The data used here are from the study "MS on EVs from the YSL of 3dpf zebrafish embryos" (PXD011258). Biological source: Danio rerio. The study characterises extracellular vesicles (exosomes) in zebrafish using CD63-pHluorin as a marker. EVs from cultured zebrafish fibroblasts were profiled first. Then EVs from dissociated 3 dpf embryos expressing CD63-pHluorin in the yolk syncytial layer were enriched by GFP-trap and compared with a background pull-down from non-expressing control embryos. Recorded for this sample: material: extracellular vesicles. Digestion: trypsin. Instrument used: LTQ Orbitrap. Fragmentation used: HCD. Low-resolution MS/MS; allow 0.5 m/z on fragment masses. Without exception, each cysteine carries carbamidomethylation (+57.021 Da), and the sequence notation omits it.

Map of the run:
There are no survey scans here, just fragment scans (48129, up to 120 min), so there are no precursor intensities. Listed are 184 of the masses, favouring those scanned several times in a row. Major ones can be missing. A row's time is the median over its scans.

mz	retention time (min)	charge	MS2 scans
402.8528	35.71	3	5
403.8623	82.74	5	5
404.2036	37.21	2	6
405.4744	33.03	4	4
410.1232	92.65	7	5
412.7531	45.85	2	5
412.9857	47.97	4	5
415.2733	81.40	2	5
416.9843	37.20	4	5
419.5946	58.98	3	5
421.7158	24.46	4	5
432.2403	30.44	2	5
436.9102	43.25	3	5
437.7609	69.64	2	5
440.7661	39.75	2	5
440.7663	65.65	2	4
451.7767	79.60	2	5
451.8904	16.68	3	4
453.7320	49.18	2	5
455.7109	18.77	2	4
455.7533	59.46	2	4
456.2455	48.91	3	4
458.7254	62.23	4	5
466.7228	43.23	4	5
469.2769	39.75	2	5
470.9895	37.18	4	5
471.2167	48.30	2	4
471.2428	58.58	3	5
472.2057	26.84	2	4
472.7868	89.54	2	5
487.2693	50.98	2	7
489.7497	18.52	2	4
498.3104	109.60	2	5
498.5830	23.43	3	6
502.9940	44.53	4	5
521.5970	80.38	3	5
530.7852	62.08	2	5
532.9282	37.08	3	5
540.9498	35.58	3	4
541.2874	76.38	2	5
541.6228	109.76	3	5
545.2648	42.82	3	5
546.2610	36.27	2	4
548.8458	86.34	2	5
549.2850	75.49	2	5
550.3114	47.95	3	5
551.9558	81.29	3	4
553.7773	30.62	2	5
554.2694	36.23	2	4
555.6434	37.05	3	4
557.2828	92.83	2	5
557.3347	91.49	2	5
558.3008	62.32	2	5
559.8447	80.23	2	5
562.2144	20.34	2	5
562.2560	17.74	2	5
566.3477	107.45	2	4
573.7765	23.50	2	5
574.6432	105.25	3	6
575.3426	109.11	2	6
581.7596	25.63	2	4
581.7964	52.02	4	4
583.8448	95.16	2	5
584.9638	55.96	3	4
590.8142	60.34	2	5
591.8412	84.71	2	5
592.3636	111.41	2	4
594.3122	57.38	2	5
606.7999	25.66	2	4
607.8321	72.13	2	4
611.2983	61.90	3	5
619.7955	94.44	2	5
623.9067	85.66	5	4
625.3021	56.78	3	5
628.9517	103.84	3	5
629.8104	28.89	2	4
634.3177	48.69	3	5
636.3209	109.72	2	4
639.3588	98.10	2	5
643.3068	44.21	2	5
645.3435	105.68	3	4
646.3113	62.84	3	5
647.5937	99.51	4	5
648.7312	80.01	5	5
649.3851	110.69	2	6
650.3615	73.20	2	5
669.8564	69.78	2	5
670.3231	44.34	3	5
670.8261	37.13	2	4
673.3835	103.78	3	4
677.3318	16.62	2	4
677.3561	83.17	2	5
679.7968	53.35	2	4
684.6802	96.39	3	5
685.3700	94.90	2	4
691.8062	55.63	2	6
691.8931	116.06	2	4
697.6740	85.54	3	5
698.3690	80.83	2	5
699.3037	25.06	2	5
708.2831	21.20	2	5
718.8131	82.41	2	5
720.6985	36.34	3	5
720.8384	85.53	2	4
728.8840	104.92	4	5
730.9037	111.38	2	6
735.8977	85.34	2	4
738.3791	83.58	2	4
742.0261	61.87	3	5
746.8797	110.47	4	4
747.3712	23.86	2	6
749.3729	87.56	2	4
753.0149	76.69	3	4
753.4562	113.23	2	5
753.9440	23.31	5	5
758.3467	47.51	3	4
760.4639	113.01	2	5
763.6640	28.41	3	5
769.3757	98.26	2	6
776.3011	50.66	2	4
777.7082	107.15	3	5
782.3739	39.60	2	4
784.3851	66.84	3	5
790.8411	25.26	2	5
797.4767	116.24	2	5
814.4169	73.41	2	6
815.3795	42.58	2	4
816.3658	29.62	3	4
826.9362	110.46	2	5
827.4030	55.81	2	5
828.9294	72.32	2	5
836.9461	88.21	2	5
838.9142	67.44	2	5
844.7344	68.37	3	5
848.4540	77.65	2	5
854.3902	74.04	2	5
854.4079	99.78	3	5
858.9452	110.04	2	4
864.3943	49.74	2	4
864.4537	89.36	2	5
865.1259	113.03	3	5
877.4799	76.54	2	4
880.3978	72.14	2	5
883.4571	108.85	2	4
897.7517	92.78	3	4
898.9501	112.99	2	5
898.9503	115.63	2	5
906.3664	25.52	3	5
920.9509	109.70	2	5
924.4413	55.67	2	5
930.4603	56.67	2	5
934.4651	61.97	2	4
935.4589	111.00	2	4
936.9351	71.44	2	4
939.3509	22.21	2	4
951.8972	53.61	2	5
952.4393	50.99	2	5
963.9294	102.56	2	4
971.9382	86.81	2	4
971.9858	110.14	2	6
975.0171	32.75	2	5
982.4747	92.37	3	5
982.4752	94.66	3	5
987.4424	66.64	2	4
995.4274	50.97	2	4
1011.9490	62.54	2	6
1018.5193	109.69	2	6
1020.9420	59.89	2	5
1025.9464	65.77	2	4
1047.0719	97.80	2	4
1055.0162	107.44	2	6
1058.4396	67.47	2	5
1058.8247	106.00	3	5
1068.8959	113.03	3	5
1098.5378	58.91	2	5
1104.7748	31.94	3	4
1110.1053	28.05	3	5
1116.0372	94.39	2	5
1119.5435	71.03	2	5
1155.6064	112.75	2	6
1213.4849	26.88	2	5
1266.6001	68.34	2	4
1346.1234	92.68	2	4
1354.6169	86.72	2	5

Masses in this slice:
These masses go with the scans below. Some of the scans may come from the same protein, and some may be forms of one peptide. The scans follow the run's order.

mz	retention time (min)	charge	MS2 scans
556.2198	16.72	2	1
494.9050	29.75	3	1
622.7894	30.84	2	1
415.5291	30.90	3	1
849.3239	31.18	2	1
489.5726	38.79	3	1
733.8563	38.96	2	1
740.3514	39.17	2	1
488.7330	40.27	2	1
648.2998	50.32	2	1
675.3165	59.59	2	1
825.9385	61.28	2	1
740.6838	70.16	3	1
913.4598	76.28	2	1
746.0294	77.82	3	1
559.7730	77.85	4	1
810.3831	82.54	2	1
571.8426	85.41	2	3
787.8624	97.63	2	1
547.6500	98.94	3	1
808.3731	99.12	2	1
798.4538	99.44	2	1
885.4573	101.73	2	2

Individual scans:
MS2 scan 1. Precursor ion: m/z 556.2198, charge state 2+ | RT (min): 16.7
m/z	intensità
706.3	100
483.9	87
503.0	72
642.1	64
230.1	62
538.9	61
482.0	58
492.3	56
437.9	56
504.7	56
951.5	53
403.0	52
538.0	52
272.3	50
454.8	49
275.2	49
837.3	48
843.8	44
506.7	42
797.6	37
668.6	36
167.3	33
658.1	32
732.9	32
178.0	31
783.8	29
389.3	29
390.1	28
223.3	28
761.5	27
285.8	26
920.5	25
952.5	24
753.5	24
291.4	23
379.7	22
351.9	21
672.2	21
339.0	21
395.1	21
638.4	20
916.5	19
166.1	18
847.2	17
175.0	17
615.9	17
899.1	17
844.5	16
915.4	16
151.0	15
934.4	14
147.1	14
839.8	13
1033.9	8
Interpretation: CNMDTAM[+15.9949]PR [95%]
Annotation: 175.0: y1, 272.3: y2, 275.2: b2, 389.3: b3-NH3, 706.3: y6, 837.3: y7, 934.4: y8-NH3, 951.5: y8, 952.5: y8 iso1

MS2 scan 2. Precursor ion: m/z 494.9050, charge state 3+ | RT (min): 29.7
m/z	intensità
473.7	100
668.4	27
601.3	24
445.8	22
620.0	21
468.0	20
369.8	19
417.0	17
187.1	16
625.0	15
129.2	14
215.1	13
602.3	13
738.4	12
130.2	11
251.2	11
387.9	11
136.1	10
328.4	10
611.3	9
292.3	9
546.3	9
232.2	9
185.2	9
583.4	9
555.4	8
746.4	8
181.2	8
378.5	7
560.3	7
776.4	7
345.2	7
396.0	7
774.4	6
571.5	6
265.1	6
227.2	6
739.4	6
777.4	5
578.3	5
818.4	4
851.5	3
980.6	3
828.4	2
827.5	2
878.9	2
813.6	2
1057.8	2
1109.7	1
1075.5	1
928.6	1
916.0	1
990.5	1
Interpretation: M[+15.9949]PEEELHQQIGR [99%]
Annotation: 215.1: y2-NH3, 227.2: b2-H2O, 232.2: y2, 345.2: y3, 369.8: y6 2+, 473.7: y4, 546.3: y9-H2O 2+, 555.4: y9 2+, 583.4: y5-H2O, 601.3: y5, 602.3: y5 iso1, 620.0: y10 2+, 668.4: y11 2+, 738.4: y6, 739.4: y6 iso1, 851.5: y7, 980.6: y8, 1109.7: y9

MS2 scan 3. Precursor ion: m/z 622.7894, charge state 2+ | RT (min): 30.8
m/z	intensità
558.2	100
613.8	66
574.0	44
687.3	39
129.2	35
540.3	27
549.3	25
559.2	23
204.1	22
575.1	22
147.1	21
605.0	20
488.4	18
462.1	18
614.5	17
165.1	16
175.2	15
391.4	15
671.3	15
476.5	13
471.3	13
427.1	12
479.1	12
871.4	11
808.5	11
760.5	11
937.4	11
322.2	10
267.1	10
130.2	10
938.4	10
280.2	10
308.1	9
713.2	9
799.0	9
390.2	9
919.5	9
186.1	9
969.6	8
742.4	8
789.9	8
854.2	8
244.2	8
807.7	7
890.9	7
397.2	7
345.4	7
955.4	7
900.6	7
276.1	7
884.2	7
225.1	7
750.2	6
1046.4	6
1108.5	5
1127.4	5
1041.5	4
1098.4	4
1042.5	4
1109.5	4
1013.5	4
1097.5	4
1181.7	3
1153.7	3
Interpretation: FCEHIPAGEGK [99%]
Annotation: 129.2: y1-H2O, 147.1: y1, 186.1: y2-H2O, 204.1: y2, 308.1: b2, 390.2: y4, 540.3: y6-H2O or y10-H2O 2+, 549.3: y10 2+, 558.2: y6, 559.2: y6 iso1, 574.0: b4, 575.1: b4 iso1, 613.8: prec-H2O 2+, 671.3: y7, 687.3: b5, 808.5: y8, 919.5: y9-H2O, 937.4: y9, 1013.5: a9, 1041.5: b9, 1097.5: y10, 1098.4: b10

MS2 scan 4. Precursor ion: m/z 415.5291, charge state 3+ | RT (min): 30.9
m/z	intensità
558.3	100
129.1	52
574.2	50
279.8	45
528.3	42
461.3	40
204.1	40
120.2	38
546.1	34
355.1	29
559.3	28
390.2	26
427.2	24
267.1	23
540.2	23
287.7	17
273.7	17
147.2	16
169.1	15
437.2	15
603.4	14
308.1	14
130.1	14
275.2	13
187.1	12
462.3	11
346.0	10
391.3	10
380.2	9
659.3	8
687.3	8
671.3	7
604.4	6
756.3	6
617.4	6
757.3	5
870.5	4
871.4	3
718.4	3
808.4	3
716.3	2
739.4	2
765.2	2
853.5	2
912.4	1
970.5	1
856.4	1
The same neutral mass as scan 3, at another charge and at about the same time. The peaks in common include that scan's b4, b5, y1, y2, y4, y6, y7 and y8.
Interpretation: FCEHIPAGEGK [99%]
Annotation: 120.2: Imm-F, 129.1: y1-H2O, 147.2: y1, 187.1: y2-NH3, 204.1: y2, 279.8: y6 2+, 287.7: b4 2+, 308.1: b2, 390.2: y4, 391.3: y4 iso1, 437.2: b3, 461.3: y5, 462.3: y5 iso1, 540.2: y10-H2O 2+ or y6-H2O, 558.3: y6, 559.3: y6 iso1, 574.2: b4, 671.3: y7, 687.3: b5, 756.3: a6, 808.4: y8, 912.4: b8

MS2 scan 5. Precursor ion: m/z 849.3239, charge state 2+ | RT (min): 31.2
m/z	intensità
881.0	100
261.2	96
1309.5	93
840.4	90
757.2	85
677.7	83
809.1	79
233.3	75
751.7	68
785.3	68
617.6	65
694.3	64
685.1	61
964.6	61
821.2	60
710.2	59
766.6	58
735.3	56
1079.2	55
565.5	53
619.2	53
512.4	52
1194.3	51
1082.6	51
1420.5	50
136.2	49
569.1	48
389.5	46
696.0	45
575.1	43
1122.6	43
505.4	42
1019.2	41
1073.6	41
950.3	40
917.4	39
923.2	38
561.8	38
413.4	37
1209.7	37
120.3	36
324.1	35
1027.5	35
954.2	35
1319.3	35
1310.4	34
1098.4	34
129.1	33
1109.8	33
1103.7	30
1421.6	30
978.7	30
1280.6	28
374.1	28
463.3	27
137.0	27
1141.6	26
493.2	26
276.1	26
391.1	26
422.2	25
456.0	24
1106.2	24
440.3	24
Interpretation: LFQDDDDDDGGDENK [99%]
Annotation: 120.3: Imm-F, 129.1: y1-H2O, 233.3: a2, 261.2: y2 or b2, 505.4: y4, 619.2: y6 or b5, 840.4: prec-H2O 2+, 964.6: y9 or b8, 1079.2: y10 or b9, 1194.3: y11, 1309.5: y12, 1310.4: y12 iso1

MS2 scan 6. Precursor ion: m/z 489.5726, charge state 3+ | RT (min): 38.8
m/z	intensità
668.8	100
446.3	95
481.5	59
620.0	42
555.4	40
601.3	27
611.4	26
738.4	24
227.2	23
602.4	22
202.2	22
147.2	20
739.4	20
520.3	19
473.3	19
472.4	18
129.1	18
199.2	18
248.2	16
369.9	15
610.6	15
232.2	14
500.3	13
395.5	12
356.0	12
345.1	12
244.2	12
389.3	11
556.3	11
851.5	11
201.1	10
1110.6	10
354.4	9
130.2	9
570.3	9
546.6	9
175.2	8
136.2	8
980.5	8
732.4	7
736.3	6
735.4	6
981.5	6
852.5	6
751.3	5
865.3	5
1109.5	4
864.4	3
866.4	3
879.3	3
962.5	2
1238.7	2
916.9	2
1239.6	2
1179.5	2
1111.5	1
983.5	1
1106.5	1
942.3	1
Compared with scan 2, the neutral mass is about 16.00 Da lighter. Shared peaks include that scan's y6, y6 2+, y7, y8, y9, y9 2+, y10 2+ and y11 2+.
Interpretation: MPEEELHQQIGR [99%]
Annotation: 175.2: y1, 201.1: a2, 232.2: y2, 345.1: y3, 369.9: y6 2+, 446.3: y11 3+, 473.3: y4, 555.4: y9 2+, 601.3: y5, 620.0: y10 2+, 668.8: y11 2+, 738.4: y6, 851.5: y7, 852.5: y7 iso1, 962.5: y8-H2O, 980.5: y8, 981.5: y8 iso1, 1109.5: y9, 1238.7: y10, 1239.6: y10 iso1

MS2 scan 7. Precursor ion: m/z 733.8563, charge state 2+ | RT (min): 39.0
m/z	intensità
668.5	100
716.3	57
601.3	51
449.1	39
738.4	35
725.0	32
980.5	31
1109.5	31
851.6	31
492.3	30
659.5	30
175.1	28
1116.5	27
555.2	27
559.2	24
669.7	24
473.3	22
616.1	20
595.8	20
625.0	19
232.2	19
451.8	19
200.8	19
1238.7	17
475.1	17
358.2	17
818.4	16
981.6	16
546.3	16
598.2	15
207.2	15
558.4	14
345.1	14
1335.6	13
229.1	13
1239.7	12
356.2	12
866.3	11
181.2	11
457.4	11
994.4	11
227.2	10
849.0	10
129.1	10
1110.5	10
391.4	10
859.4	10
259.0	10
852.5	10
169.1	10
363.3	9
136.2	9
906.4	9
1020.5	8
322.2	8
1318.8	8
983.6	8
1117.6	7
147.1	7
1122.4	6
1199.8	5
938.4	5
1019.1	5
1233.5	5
Same neutral mass as scan 6, in a different charge state and at about the same time. Recurring here: scan 6's y5, y6, y7, y8, y9, y9 2+, y10 and y11 2+.
Interpretation: MPEEELHQQIGR [99%]
Annotation: 175.1: y1, 229.1: b2, 232.2: y2, 345.1: y3, 358.2: b3, 473.3: y4, 555.2: y9 2+, 598.2: b5-H2O, 601.3: y5, 616.1: b5, 659.5: y11-H2O 2+, 668.5: y11 2+, 725.0: prec-H2O 2+, 738.4: y6, 851.6: y7, 852.5: y7 iso1, 866.3: b7, 980.5: y8, 981.6: y8 iso1, 994.4: b8, 1109.5: y9, 1110.5: y9 iso1, 1122.4: b9, 1238.7: y10, 1239.7: y10 iso1, 1318.8: y11-NH3, 1335.6: y11

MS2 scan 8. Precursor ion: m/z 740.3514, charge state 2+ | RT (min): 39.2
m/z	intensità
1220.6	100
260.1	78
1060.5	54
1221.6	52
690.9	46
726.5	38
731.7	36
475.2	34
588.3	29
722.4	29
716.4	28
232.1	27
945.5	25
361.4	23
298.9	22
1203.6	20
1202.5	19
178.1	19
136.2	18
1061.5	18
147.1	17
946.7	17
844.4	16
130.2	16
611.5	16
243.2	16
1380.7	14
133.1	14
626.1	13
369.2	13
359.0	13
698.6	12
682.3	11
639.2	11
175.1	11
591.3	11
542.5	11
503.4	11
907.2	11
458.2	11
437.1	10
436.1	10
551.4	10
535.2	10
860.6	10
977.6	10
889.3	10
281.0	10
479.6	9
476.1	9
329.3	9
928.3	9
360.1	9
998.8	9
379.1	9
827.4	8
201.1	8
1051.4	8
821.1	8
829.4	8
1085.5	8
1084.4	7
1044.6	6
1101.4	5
Interpretation: VCCDTQQLNTLK [99%]
Annotation: 147.1: y1, 232.1: a2, 243.2: y2-NH3, 260.1: y2, 361.4: y3, 458.2: y4-NH3, 475.2: y4, 476.1: y4 iso1, 535.2: b4, 588.3: y5, 690.9: y11 2+, 716.4: y6, 731.7: prec-H2O 2+, 844.4: y7, 945.5: y8, 946.7: y8 iso1, 1060.5: y9, 1061.5: y9 iso1, 1101.4: b9-H2O, 1202.5: b10-H2O, 1220.6: y10, 1221.6: y10 iso1, 1380.7: y11

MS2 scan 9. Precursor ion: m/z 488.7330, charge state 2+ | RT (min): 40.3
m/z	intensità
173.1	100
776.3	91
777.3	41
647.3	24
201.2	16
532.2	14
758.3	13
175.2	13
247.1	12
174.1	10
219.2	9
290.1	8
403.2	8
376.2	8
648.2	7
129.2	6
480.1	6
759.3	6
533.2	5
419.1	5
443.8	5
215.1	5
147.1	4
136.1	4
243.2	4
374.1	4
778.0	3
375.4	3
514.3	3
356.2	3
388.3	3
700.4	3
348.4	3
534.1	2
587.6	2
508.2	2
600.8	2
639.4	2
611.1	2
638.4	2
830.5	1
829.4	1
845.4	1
Interpretation: SIEDEIDR [95%]
Annotation: 173.1: a2, 175.2: y1, 201.2: b2, 290.1: y2, 403.2: y3, 514.3: y4-H2O, 532.2: y4, 533.2: y4 iso1, 647.3: y5, 648.2: y5 iso1, 758.3: y6-H2O, 776.3: y6, 777.3: y6 iso1

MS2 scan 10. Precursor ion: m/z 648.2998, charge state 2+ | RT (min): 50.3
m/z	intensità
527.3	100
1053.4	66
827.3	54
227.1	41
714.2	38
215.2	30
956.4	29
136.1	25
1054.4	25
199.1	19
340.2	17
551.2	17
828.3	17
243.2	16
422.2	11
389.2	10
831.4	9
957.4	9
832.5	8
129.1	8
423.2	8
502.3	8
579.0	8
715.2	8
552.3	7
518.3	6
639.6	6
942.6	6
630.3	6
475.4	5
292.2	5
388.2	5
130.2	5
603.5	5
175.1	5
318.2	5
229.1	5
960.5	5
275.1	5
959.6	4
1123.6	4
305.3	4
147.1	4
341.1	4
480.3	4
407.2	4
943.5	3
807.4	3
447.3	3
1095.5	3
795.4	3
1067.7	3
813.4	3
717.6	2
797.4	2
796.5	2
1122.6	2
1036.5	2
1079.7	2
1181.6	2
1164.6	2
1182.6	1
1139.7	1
Interpretation: LEPELYESCR [99%]
Annotation: 136.1: Imm-Y, 175.1: y1, 215.2: a2, 243.2: b2, 318.2: y2-NH3, 340.2: b3, 422.2: y3, 527.3: y8 2+, 551.2: y4, 552.3: y4 iso1, 714.2: y5, 715.2: y5 iso1, 827.3: y6, 828.3: y6 iso1, 956.4: y7, 957.4: y7 iso1, 1053.4: y8, 1054.4: y8 iso1, 1164.6: y9-H2O

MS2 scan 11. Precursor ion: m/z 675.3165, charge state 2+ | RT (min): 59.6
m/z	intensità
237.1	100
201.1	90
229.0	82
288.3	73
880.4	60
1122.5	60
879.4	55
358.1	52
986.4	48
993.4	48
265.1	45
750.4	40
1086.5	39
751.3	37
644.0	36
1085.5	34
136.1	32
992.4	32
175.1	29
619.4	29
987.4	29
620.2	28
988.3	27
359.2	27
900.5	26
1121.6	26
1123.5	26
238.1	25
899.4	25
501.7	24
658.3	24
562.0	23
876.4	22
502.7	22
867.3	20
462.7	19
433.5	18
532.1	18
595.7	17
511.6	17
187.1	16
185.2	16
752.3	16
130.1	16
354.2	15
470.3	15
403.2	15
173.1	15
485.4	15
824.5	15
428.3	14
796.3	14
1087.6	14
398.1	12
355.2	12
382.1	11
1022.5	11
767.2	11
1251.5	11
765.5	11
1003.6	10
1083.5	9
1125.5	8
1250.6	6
Interpretation: VEELEMSEDIR [99%]
Annotation: 175.1: y1, 201.1: a2, 229.0: b2, 288.3: y2, 358.1: b3, 403.2: y3, 619.4: y5, 750.4: y6, 879.4: y7, 992.4: y8, 1121.6: y9, 1250.6: y10

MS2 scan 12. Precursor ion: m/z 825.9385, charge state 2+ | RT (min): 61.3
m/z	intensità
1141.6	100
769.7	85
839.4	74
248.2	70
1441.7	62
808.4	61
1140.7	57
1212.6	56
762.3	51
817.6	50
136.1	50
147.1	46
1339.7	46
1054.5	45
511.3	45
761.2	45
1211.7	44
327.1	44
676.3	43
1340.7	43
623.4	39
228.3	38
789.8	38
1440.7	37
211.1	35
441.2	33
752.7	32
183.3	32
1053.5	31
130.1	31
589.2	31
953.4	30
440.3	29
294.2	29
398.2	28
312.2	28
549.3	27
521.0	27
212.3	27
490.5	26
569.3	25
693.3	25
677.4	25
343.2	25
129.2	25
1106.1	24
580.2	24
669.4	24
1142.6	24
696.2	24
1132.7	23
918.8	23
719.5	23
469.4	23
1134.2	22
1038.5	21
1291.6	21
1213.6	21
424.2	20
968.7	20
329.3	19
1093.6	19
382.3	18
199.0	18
Interpretation: LPTQASTLYSNNITK [99%]
Annotation: 129.2: y1-H2O, 136.1: Imm-Y, 147.1: y1, 183.3: a2, 211.1: b2, 248.2: y2, 294.2: b3-H2O, 312.2: b3, 343.2: y3-H2O, 440.3: b4, 511.3: b5, 580.2: b6-H2O, 676.3: y6, 769.7: y14 2+, 839.4: y7, 1053.5: y9, 1140.7: y10, 1211.7: y11, 1339.7: y12, 1340.7: y12 iso1, 1440.7: y13

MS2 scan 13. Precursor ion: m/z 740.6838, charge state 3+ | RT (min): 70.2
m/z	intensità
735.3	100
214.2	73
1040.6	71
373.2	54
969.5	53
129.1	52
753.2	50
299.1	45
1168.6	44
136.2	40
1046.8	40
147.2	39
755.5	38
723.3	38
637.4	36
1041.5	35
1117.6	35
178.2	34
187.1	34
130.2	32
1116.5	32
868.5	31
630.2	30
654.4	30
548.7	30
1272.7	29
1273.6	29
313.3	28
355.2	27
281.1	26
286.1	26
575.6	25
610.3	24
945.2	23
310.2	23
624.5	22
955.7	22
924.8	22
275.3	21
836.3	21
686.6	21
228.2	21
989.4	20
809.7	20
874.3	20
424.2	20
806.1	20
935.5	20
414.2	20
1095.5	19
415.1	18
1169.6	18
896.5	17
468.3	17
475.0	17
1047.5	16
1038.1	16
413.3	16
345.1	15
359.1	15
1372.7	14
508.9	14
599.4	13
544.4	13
Interpretation: KDETEIAADCNHLLWNYK [99%]
Annotation: 129.1: y1-H2O, 136.2: Imm-Y, 147.2: y1, 187.1: b3 2+, 310.2: y2, 345.1: a3, 355.2: b3-H2O, 359.1: b6 2+, 373.2: b3, 424.2: y3, 544.4: y8 2+, 610.3: y4, 624.5: b11 2+ or y9 2+, 723.3: y5, 753.2: y12 2+, 806.1: b14 2+, 809.7: y13 2+, 836.3: y6, 874.3: y14 2+, 924.8: y15 2+, 989.4: y16 2+, 1046.8: y17 2+

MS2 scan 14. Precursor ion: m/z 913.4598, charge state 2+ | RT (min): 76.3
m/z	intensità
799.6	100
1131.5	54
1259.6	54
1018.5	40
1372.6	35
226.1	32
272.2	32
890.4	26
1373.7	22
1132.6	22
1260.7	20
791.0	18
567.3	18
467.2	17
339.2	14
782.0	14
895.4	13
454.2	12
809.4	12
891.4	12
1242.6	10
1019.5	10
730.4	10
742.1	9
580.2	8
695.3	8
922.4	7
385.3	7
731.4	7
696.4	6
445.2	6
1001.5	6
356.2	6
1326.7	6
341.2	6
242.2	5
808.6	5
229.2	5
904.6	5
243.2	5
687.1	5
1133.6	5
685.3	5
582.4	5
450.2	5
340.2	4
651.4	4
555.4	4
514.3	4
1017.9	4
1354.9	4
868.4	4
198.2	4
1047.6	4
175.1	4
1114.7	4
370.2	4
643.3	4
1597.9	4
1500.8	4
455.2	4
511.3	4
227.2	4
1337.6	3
Interpretation: LDPQLQLQCSEEIPR [99%]
Annotation: 175.1: y1, 229.2: b2, 272.2: y2, 385.3: y3, 454.2: b4, 455.2: b4 iso1, 514.3: y4, 567.3: b5, 643.3: y5, 687.1: y11 2+, 695.3: b6, 730.4: y6, 742.1: y12-H2O 2+, 799.6: y13 2+, 808.6: b7, 890.4: y7, 891.4: y7 iso1, 904.6: prec-H2O 2+, 1001.5: y8-NH3, 1018.5: y8, 1019.5: y8 iso1, 1131.5: y9, 1132.6: y9 iso1, 1242.6: y10-NH3, 1259.6: y10, 1260.7: y10 iso1, 1372.6: y11, 1373.7: y11 iso1, 1500.8: y12, 1597.9: y13

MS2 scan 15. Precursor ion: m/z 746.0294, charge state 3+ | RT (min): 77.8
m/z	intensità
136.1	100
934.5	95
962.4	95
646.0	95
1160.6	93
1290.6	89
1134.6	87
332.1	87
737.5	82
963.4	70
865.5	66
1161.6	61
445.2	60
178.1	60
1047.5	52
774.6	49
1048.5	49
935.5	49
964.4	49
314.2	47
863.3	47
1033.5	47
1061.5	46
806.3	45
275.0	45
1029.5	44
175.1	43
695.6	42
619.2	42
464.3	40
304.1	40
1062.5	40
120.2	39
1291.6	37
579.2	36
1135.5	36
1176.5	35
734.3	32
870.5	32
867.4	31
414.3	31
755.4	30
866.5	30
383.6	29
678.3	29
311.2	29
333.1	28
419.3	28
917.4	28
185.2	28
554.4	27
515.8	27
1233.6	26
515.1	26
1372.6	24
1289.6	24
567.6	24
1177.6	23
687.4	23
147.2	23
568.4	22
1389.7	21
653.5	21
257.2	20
Interpretation: YLHTGPPVYFVVEDGHDYK [99%]
Annotation: 120.2: Imm-F, 136.1: Imm-Y, 147.2: y1, 383.6: b7 2+, 414.3: b3, 515.1: b4 or b9 2+, 554.4: b5-H2O, 619.2: y5, 687.4: b12 2+, 734.3: y6, 863.3: y7, 865.5: b8, 866.5: b8 iso1, 962.4: y8, 963.4: y8 iso1, 1061.5: y9

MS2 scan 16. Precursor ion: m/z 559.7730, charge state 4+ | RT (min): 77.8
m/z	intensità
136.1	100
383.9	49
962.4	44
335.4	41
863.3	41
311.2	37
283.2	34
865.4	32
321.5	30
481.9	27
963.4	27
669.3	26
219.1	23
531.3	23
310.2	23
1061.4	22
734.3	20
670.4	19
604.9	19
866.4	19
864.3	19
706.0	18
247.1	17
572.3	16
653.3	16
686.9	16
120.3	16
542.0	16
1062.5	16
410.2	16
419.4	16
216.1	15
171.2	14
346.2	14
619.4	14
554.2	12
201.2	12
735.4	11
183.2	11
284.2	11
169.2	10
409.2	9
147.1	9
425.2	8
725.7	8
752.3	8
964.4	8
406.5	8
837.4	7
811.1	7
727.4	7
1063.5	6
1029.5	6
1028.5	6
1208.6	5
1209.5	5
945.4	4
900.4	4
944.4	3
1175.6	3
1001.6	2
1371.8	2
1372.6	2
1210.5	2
The same neutral mass as scan 15, in a different charge state and at about the same time. Shared peaks include scan 15's b7 2+, b8, y1, y5, y6, y7, y8 and y9.
Interpretation: YLHTGPPVYFVVEDGHDYK [99%]
Annotation: 136.1: Imm-Y, 147.1: y1, 310.2: y2 or y5 2+, 335.4: b6 2+, 383.9: b7 2+, 425.2: y3, 481.9: y8 2+, 531.3: y9 2+, 554.2: b5-H2O, 572.3: b5, 604.9: y10 2+ or b16 3+, 619.4: y5, 669.3: b6, 734.3: y6, 735.4: y6 iso1, 752.3: b13 2+, 837.4: a8, 863.3: y7, 864.3: y7 iso1, 865.4: b8, 866.4: b8 iso1, 944.4: y8-H2O, 945.4: y8-NH3, 962.4: y8, 963.4: y8 iso1, 1028.5: b9, 1061.4: y9, 1062.5: y9 iso1, 1175.6: b10, 1208.6: y10, 1371.8: y11, 1372.6: y11 iso1

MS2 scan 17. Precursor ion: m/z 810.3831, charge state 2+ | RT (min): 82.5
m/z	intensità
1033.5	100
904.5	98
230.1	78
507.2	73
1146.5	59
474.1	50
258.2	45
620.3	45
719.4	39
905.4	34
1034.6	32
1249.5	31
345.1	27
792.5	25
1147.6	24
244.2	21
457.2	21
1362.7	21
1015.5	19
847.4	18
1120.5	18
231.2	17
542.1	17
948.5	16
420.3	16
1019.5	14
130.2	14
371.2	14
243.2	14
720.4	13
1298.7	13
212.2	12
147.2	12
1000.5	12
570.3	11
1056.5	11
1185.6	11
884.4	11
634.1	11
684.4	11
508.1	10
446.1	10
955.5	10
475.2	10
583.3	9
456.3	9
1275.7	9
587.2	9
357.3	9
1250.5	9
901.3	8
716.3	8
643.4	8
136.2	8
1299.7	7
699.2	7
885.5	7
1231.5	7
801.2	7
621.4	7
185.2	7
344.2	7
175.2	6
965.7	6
Interpretation: DDNELEGQVISCLK [99%]
Annotation: 147.2: y1, 243.2: y2-NH3, 345.1: b3, 420.3: y3, 446.1: a4, 456.3: b4-H2O, 457.2: b4-NH3, 474.1: b4, 475.2: b4 iso1, 507.2: y4, 508.1: y4 iso1, 570.3: b5-NH3, 587.2: b5, 620.3: y5, 621.4: y5 iso1, 699.2: b6-NH3, 716.3: b6, 719.4: y6, 720.4: y6 iso1, 801.2: prec-H2O 2+, 847.4: y7, 901.3: b8, 904.5: y8, 905.4: y8 iso1, 1000.5: b9, 1015.5: y9-H2O, 1033.5: y9, 1034.6: y9 iso1, 1146.5: y10, 1147.6: y10 iso1, 1275.7: y11

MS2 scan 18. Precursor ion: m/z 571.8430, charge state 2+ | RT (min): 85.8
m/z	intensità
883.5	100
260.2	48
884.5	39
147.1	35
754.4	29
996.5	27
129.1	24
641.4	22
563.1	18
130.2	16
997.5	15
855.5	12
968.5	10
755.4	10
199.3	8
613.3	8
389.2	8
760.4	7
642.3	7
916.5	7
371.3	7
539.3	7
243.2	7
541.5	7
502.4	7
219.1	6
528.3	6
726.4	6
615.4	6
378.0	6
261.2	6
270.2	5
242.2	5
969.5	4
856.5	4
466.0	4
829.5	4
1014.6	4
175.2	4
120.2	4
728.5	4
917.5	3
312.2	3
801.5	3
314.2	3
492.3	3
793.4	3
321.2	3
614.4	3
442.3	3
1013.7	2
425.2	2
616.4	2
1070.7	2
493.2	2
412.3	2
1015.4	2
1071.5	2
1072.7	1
Interpretation: LREEILELK [99%]
Annotation: 129.1: y1-H2O, 147.1: y1, 260.2: y2, 270.2: b2, 389.2: y3, 502.4: y4, 528.3: b4, 563.1: prec-H2O 2+, 613.3: a5, 615.4: y5, 616.4: y5 iso1, 641.4: b5, 642.3: b5 iso1, 754.4: b6, 755.4: b6 iso1, 855.5: y7-H2O or a7, 883.5: b7, 884.5: b7 iso1, 968.5: a8, 996.5: b8, 997.5: b8 iso1

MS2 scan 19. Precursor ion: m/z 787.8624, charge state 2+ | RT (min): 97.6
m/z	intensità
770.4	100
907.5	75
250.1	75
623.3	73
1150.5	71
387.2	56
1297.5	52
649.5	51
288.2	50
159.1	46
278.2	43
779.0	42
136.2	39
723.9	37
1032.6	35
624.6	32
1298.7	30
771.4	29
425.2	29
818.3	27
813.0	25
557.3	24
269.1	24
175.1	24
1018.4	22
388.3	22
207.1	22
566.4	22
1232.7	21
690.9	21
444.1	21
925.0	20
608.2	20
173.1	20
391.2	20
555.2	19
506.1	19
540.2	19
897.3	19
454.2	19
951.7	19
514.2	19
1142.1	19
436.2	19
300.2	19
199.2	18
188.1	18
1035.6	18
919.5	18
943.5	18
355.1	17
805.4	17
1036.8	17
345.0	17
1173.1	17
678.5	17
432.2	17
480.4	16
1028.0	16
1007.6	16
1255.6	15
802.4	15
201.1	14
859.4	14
Interpretation: NYFDQHFGPFFR [99%]
Annotation: 136.2: Imm-Y, 175.1: y1, 250.1: a2, 278.2: b2, 425.2: b3, 454.2: y7 2+, 540.2: b4, 566.4: y4, 623.3: y5, 649.5: y10 2+, 770.4: y6, 771.4: y6 iso1, 779.0: prec-H2O 2+, 805.4: b6, 907.5: y7, 1035.6: y8, 1150.5: y9, 1297.5: y10, 1298.7: y10 iso1

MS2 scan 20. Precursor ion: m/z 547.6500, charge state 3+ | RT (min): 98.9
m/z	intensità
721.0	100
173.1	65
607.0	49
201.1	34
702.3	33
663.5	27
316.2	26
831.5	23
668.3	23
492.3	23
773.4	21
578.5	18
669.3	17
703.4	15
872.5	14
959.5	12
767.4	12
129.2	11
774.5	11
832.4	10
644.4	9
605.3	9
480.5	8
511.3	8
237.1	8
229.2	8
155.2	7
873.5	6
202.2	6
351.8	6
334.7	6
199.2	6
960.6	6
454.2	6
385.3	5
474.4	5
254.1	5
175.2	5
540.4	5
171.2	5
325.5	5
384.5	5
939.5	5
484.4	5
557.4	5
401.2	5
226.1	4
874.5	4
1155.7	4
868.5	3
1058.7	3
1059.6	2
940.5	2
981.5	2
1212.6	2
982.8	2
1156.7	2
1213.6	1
Interpretation: SLDLGPVKEPLGFIR [99%]
Annotation: 173.1: a2, 175.2: y1, 201.1: b2, 316.2: b3, 351.8: y6 2+, 401.2: a4, 474.4: y4-H2O, 480.5: y8 2+, 492.3: y4, 578.5: y10 2+, 605.3: y5, 607.0: y11 2+, 663.5: y12 2+, 668.3: b13-H2O 2+, 702.3: y6, 703.4: y6 iso1, 721.0: y13 2+, 831.5: y7, 832.4: y7 iso1, 939.5: b9, 940.5: b9 iso1, 959.5: y8, 960.6: y8 iso1, 1058.7: y9, 1059.6: y9 iso1, 1155.7: y10, 1156.7: y10 iso1, 1212.6: y11, 1213.6: y11 iso1

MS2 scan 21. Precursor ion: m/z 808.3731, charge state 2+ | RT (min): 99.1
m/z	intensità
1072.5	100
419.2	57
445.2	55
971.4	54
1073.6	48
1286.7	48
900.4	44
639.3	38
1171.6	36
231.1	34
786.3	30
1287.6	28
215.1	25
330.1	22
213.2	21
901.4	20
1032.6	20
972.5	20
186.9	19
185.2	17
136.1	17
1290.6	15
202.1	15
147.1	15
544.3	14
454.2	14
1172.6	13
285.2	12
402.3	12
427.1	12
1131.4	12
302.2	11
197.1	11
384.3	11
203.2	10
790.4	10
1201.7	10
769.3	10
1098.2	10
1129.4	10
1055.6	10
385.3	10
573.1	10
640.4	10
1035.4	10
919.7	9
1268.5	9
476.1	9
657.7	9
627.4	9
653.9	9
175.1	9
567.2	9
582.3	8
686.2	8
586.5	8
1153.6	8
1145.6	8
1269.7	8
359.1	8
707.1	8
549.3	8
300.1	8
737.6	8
Interpretation: DDVDVTANFGYPFR [99%]
Annotation: 136.1: Imm-Y, 175.1: y1, 231.1: b2, 302.2: a3, 330.1: b3, 402.3: y3-NH3, 419.2: y3, 427.1: b4-H2O, 445.2: b4, 544.3: b5, 582.3: y4, 586.5: y10 2+, 639.3: y5, 640.4: y5 iso1, 769.3: y6-NH3, 786.3: y6, 900.4: y7, 901.4: y7 iso1, 971.4: y8, 972.5: y8 iso1, 1072.5: y9, 1073.6: y9 iso1, 1153.6: y10-H2O, 1171.6: y10, 1172.6: y10 iso1, 1286.7: y11, 1287.6: y11 iso1

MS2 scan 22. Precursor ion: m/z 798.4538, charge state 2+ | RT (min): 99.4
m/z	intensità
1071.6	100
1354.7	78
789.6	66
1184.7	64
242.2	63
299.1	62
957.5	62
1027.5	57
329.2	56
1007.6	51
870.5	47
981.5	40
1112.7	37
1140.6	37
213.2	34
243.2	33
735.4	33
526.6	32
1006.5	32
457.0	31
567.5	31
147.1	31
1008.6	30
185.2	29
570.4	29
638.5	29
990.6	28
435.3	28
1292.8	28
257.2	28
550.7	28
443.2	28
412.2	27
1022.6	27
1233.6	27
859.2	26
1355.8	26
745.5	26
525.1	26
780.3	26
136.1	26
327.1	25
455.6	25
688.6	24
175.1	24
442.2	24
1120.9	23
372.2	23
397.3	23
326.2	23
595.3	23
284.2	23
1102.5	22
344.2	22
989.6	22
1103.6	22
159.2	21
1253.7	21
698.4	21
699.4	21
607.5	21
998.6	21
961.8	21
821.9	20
Interpretation: LQGLLNSAPLM[+15.9949]LPGR [99%]
Annotation: 175.1: y1, 242.2: b2, 299.1: b3, 329.2: y3, 412.2: b4, 442.2: y4, 698.4: a7, 789.6: prec-H2O 2+, 870.5: y8, 957.5: y9, 989.6: b10-H2O, 990.6: b10-NH3, 1007.6: b10, 1008.6: b10 iso1, 1071.6: y10, 1184.7: y11, 1354.7: y13, 1355.8: y13 iso1

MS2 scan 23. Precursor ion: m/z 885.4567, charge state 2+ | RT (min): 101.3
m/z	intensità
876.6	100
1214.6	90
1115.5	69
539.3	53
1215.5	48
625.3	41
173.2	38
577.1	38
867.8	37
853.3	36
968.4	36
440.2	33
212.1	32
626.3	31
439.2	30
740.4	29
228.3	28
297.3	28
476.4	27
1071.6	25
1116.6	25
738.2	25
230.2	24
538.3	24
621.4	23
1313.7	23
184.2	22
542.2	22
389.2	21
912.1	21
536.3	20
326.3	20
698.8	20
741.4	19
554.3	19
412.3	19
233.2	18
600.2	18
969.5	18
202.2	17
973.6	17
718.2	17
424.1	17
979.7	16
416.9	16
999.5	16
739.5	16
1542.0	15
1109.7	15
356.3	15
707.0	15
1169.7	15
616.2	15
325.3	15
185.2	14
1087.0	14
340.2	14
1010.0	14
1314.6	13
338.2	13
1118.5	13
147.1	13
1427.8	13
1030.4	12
Interpretation: QTLNVVFDLYTSGQGK [99%]
Annotation: 147.1: y1, 202.2: a2, 212.1: b2-H2O, 230.2: b2, 389.2: y4, 439.2: b4-H2O, 440.2: b4-NH3, 538.3: b5-H2O, 539.3: b5-NH3, 577.1: y6, 740.4: y7, 853.3: y8, 876.6: prec-H2O 2+, 968.4: y9, 969.5: y9 iso1, 1115.5: y10, 1116.6: y10 iso1, 1214.6: y11, 1215.5: y11 iso1, 1313.7: y12, 1314.6: y12 iso1, 1427.8: y13

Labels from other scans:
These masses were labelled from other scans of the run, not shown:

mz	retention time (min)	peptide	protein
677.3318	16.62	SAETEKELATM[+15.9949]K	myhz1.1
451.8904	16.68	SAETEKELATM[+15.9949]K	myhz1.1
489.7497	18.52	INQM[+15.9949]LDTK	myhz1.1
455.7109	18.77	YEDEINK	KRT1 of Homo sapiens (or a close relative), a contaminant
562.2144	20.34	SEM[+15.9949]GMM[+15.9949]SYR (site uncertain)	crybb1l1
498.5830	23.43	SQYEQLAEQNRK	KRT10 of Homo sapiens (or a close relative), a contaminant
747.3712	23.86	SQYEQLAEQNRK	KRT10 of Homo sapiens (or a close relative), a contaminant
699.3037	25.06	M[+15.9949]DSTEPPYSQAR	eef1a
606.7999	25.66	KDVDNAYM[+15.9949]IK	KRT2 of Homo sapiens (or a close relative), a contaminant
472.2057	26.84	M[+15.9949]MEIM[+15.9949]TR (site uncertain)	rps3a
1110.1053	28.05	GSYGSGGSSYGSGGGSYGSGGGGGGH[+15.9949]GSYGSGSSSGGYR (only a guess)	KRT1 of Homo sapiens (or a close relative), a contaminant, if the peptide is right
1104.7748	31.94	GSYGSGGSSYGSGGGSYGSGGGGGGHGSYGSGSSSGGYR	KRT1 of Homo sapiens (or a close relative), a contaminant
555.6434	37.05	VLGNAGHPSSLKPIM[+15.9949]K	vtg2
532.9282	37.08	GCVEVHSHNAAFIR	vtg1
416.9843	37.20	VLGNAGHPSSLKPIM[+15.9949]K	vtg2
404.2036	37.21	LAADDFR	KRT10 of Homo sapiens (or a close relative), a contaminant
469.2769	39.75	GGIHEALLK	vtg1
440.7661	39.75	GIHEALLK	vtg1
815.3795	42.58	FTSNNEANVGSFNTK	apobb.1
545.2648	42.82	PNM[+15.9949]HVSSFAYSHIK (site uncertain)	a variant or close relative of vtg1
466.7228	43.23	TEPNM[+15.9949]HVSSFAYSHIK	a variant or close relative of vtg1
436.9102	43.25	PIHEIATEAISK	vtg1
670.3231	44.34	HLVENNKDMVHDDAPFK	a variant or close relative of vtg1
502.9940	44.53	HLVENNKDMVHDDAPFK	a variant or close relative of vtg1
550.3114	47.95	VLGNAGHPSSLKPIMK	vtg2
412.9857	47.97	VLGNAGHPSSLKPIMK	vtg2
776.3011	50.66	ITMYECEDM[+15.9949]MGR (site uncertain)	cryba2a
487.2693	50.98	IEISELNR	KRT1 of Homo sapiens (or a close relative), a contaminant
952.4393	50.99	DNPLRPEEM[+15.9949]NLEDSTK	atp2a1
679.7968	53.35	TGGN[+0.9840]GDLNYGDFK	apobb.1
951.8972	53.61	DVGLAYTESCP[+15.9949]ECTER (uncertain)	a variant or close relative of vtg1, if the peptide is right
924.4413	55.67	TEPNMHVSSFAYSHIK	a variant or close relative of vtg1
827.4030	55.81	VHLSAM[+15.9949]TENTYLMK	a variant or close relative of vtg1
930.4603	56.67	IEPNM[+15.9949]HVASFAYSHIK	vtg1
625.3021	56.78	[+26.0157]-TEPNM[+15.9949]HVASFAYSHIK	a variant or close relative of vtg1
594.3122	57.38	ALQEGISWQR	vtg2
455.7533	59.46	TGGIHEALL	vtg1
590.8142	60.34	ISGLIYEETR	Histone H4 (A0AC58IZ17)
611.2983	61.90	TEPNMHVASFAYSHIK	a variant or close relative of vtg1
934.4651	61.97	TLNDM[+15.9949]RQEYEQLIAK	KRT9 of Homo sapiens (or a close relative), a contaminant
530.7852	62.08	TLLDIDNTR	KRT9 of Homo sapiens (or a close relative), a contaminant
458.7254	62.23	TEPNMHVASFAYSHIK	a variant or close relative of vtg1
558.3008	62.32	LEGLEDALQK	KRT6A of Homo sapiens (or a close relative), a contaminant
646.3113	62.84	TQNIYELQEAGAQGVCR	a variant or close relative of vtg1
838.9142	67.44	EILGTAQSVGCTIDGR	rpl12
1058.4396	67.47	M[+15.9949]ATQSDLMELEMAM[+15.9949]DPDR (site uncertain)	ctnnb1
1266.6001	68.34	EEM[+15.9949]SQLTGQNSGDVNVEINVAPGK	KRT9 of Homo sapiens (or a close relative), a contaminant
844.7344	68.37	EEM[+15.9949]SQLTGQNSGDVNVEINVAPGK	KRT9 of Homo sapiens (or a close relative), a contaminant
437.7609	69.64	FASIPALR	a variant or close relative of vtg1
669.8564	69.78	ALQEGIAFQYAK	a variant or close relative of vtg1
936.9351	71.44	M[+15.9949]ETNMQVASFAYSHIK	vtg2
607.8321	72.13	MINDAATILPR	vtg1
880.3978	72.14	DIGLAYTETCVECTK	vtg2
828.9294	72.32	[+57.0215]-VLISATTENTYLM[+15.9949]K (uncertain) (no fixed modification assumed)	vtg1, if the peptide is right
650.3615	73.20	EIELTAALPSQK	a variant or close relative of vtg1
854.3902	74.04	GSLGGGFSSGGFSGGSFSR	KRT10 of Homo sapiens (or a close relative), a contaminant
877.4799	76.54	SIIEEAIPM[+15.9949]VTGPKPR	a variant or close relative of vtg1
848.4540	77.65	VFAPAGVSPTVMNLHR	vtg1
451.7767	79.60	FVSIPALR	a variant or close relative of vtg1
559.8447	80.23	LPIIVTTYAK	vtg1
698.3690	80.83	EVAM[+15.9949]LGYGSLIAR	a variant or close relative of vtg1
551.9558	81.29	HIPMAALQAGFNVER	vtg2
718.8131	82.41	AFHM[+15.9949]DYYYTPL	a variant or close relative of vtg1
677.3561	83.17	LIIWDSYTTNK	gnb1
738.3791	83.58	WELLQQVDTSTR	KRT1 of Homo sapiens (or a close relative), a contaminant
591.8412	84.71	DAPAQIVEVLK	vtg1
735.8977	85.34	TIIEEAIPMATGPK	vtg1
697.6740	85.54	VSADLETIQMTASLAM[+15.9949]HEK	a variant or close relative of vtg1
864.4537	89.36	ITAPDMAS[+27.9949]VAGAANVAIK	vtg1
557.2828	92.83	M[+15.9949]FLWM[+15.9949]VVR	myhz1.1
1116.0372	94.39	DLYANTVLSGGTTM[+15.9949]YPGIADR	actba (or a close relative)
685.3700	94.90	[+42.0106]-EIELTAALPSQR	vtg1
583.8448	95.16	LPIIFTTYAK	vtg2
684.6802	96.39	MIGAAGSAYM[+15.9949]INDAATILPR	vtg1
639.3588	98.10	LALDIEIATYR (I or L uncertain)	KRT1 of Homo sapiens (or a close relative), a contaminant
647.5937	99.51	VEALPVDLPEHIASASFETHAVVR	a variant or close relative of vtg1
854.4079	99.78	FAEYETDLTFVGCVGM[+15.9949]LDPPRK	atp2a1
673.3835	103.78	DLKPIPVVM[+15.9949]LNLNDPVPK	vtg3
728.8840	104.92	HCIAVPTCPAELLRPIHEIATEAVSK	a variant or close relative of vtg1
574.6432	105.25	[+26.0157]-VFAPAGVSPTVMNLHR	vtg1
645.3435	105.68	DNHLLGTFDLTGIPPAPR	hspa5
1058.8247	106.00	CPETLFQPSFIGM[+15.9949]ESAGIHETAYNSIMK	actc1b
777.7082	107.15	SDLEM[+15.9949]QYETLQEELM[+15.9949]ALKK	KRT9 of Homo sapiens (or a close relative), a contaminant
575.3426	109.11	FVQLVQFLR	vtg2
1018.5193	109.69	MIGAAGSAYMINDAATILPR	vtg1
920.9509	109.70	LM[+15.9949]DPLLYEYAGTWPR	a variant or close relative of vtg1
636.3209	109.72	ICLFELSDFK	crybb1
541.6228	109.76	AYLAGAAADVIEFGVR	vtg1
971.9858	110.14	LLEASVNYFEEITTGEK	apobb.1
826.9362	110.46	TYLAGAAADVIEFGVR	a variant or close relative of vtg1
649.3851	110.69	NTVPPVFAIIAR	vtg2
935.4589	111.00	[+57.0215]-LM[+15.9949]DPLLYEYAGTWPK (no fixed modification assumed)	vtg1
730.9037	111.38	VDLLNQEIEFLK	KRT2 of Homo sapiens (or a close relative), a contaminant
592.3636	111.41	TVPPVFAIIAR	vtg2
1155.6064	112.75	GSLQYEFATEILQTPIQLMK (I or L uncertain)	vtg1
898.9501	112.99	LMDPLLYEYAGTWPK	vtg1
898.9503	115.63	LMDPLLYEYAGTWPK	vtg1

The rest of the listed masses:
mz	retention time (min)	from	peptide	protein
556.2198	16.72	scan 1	CNMDTAM[+15.9949]PR	glg1a
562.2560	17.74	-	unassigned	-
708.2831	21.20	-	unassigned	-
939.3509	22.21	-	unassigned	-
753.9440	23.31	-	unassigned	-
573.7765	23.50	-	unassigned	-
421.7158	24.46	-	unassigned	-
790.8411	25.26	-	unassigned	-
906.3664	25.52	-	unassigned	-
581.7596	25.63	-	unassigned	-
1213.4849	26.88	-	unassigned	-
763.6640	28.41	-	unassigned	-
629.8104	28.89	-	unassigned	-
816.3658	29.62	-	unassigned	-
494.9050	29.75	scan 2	M[+15.9949]PEEELHQQIGR	npc1
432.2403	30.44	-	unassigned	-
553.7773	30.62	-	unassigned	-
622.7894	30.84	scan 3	FCEHIPAGEGK	glg1a
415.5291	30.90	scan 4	FCEHIPAGEGK	glg1a
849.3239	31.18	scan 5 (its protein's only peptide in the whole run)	LFQDDDDDDGGDENK	slc6a5 (rests on one peptide)
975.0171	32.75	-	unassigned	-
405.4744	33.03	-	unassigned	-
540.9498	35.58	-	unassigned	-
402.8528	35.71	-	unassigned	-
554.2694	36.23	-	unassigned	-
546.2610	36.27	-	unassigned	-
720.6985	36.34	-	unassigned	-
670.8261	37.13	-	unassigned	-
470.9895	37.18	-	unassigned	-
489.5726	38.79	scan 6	MPEEELHQQIGR	npc1
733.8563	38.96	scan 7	MPEEELHQQIGR	npc1
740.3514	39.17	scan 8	VCCDTQQLNTLK	npc1
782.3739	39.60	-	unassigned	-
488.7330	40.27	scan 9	SIEDEIDR	npc1
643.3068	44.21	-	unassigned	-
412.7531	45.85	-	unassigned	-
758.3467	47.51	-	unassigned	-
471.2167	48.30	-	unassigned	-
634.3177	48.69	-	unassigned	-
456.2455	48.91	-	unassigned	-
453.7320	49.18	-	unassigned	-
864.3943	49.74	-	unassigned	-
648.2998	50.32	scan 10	LEPELYESCR	glg1a
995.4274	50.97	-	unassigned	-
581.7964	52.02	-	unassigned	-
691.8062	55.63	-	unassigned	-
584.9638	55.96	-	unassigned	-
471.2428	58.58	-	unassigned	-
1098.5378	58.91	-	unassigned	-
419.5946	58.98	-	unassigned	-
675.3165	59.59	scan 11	VEELEMSEDIR	glg1a
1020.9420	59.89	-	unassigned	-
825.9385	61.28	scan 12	LPTQASTLYSNNITK	nnt
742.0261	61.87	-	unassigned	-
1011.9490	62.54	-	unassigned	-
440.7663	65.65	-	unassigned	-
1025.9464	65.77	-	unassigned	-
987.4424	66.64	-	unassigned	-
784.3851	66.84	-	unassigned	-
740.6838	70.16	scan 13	KDETEIAADCNHLLWNYK	glg1a
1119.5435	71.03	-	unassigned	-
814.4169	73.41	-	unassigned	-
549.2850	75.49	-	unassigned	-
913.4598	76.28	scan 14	LDPQLQLQCSEEIPR	glg1a
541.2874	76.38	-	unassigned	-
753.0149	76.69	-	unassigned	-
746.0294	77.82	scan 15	YLHTGPPVYFVVEDGHDYK	npc1
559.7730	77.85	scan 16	YLHTGPPVYFVVEDGHDYK	npc1
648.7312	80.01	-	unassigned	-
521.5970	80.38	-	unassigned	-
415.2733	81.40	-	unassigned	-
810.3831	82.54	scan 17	DDNELEGQVISCLK	glg1a
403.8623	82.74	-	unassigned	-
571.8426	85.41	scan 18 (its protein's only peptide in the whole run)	LREEILELK	rasd3 (rests on one peptide)
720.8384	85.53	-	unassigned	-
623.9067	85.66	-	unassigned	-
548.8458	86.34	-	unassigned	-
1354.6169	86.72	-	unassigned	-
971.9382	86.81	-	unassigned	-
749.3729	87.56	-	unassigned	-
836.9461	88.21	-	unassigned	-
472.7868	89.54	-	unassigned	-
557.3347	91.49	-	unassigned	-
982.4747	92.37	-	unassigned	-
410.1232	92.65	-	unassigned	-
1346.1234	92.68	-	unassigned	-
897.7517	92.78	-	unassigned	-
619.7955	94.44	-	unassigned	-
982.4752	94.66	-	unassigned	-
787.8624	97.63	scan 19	NYFDQHFGPFFR	npc1
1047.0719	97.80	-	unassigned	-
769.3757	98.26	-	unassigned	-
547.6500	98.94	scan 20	SLDLGPVKEPLGFIR	sypl2a
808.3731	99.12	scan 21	DDVDVTANFGYPFR	sypl2a
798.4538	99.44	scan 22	LQGLLNSAPLM[+15.9949]LPGR	nnt
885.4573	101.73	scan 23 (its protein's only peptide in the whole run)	QTLNVVFDLYTSGQGK	pigt (rests on one peptide)
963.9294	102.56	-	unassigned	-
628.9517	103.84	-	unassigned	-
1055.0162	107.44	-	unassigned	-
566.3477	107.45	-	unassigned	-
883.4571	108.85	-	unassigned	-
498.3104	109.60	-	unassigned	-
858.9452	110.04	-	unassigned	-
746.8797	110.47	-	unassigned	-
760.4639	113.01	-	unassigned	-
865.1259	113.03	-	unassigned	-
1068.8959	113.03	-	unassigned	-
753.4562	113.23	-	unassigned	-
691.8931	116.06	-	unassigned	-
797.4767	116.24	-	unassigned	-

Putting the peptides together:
- Scans 1, 3, 4, 10, 11, 13, 14 and 17: 7 peptides of Golgi apparatus protein 1 (glg1a, A0A8M1PU45). These scans cover residues 111-128, 293-303, 355-363, 777-797, 929-942 and 971-985 of its 1149 residues.
- Scans 2, 6, 7, 8, 9, 15, 16 and 19: 5 peptides of NPC intracellular cholesterol transporter 1 isoform X1 (npc1, A0A2R8Q2J0). These scans cover residues 78-89, 396-407, 610-617, 717-728 and 882-900 of its 1277 residues.
- Scans 12 and 22: 2 peptides of NAD(P) transhydrogenase, mitochondrial isoform X1 (nnt, A0AC58I8H8). These scans cover residues 376-390 and 759-773 of its 1079 residues.
- Scans 20 and 21: 2 peptides of Synaptophysin-like 2a (sypl2a, F1Q7F9). These scans cover residues 12-26 and 57-70 of its 235 residues.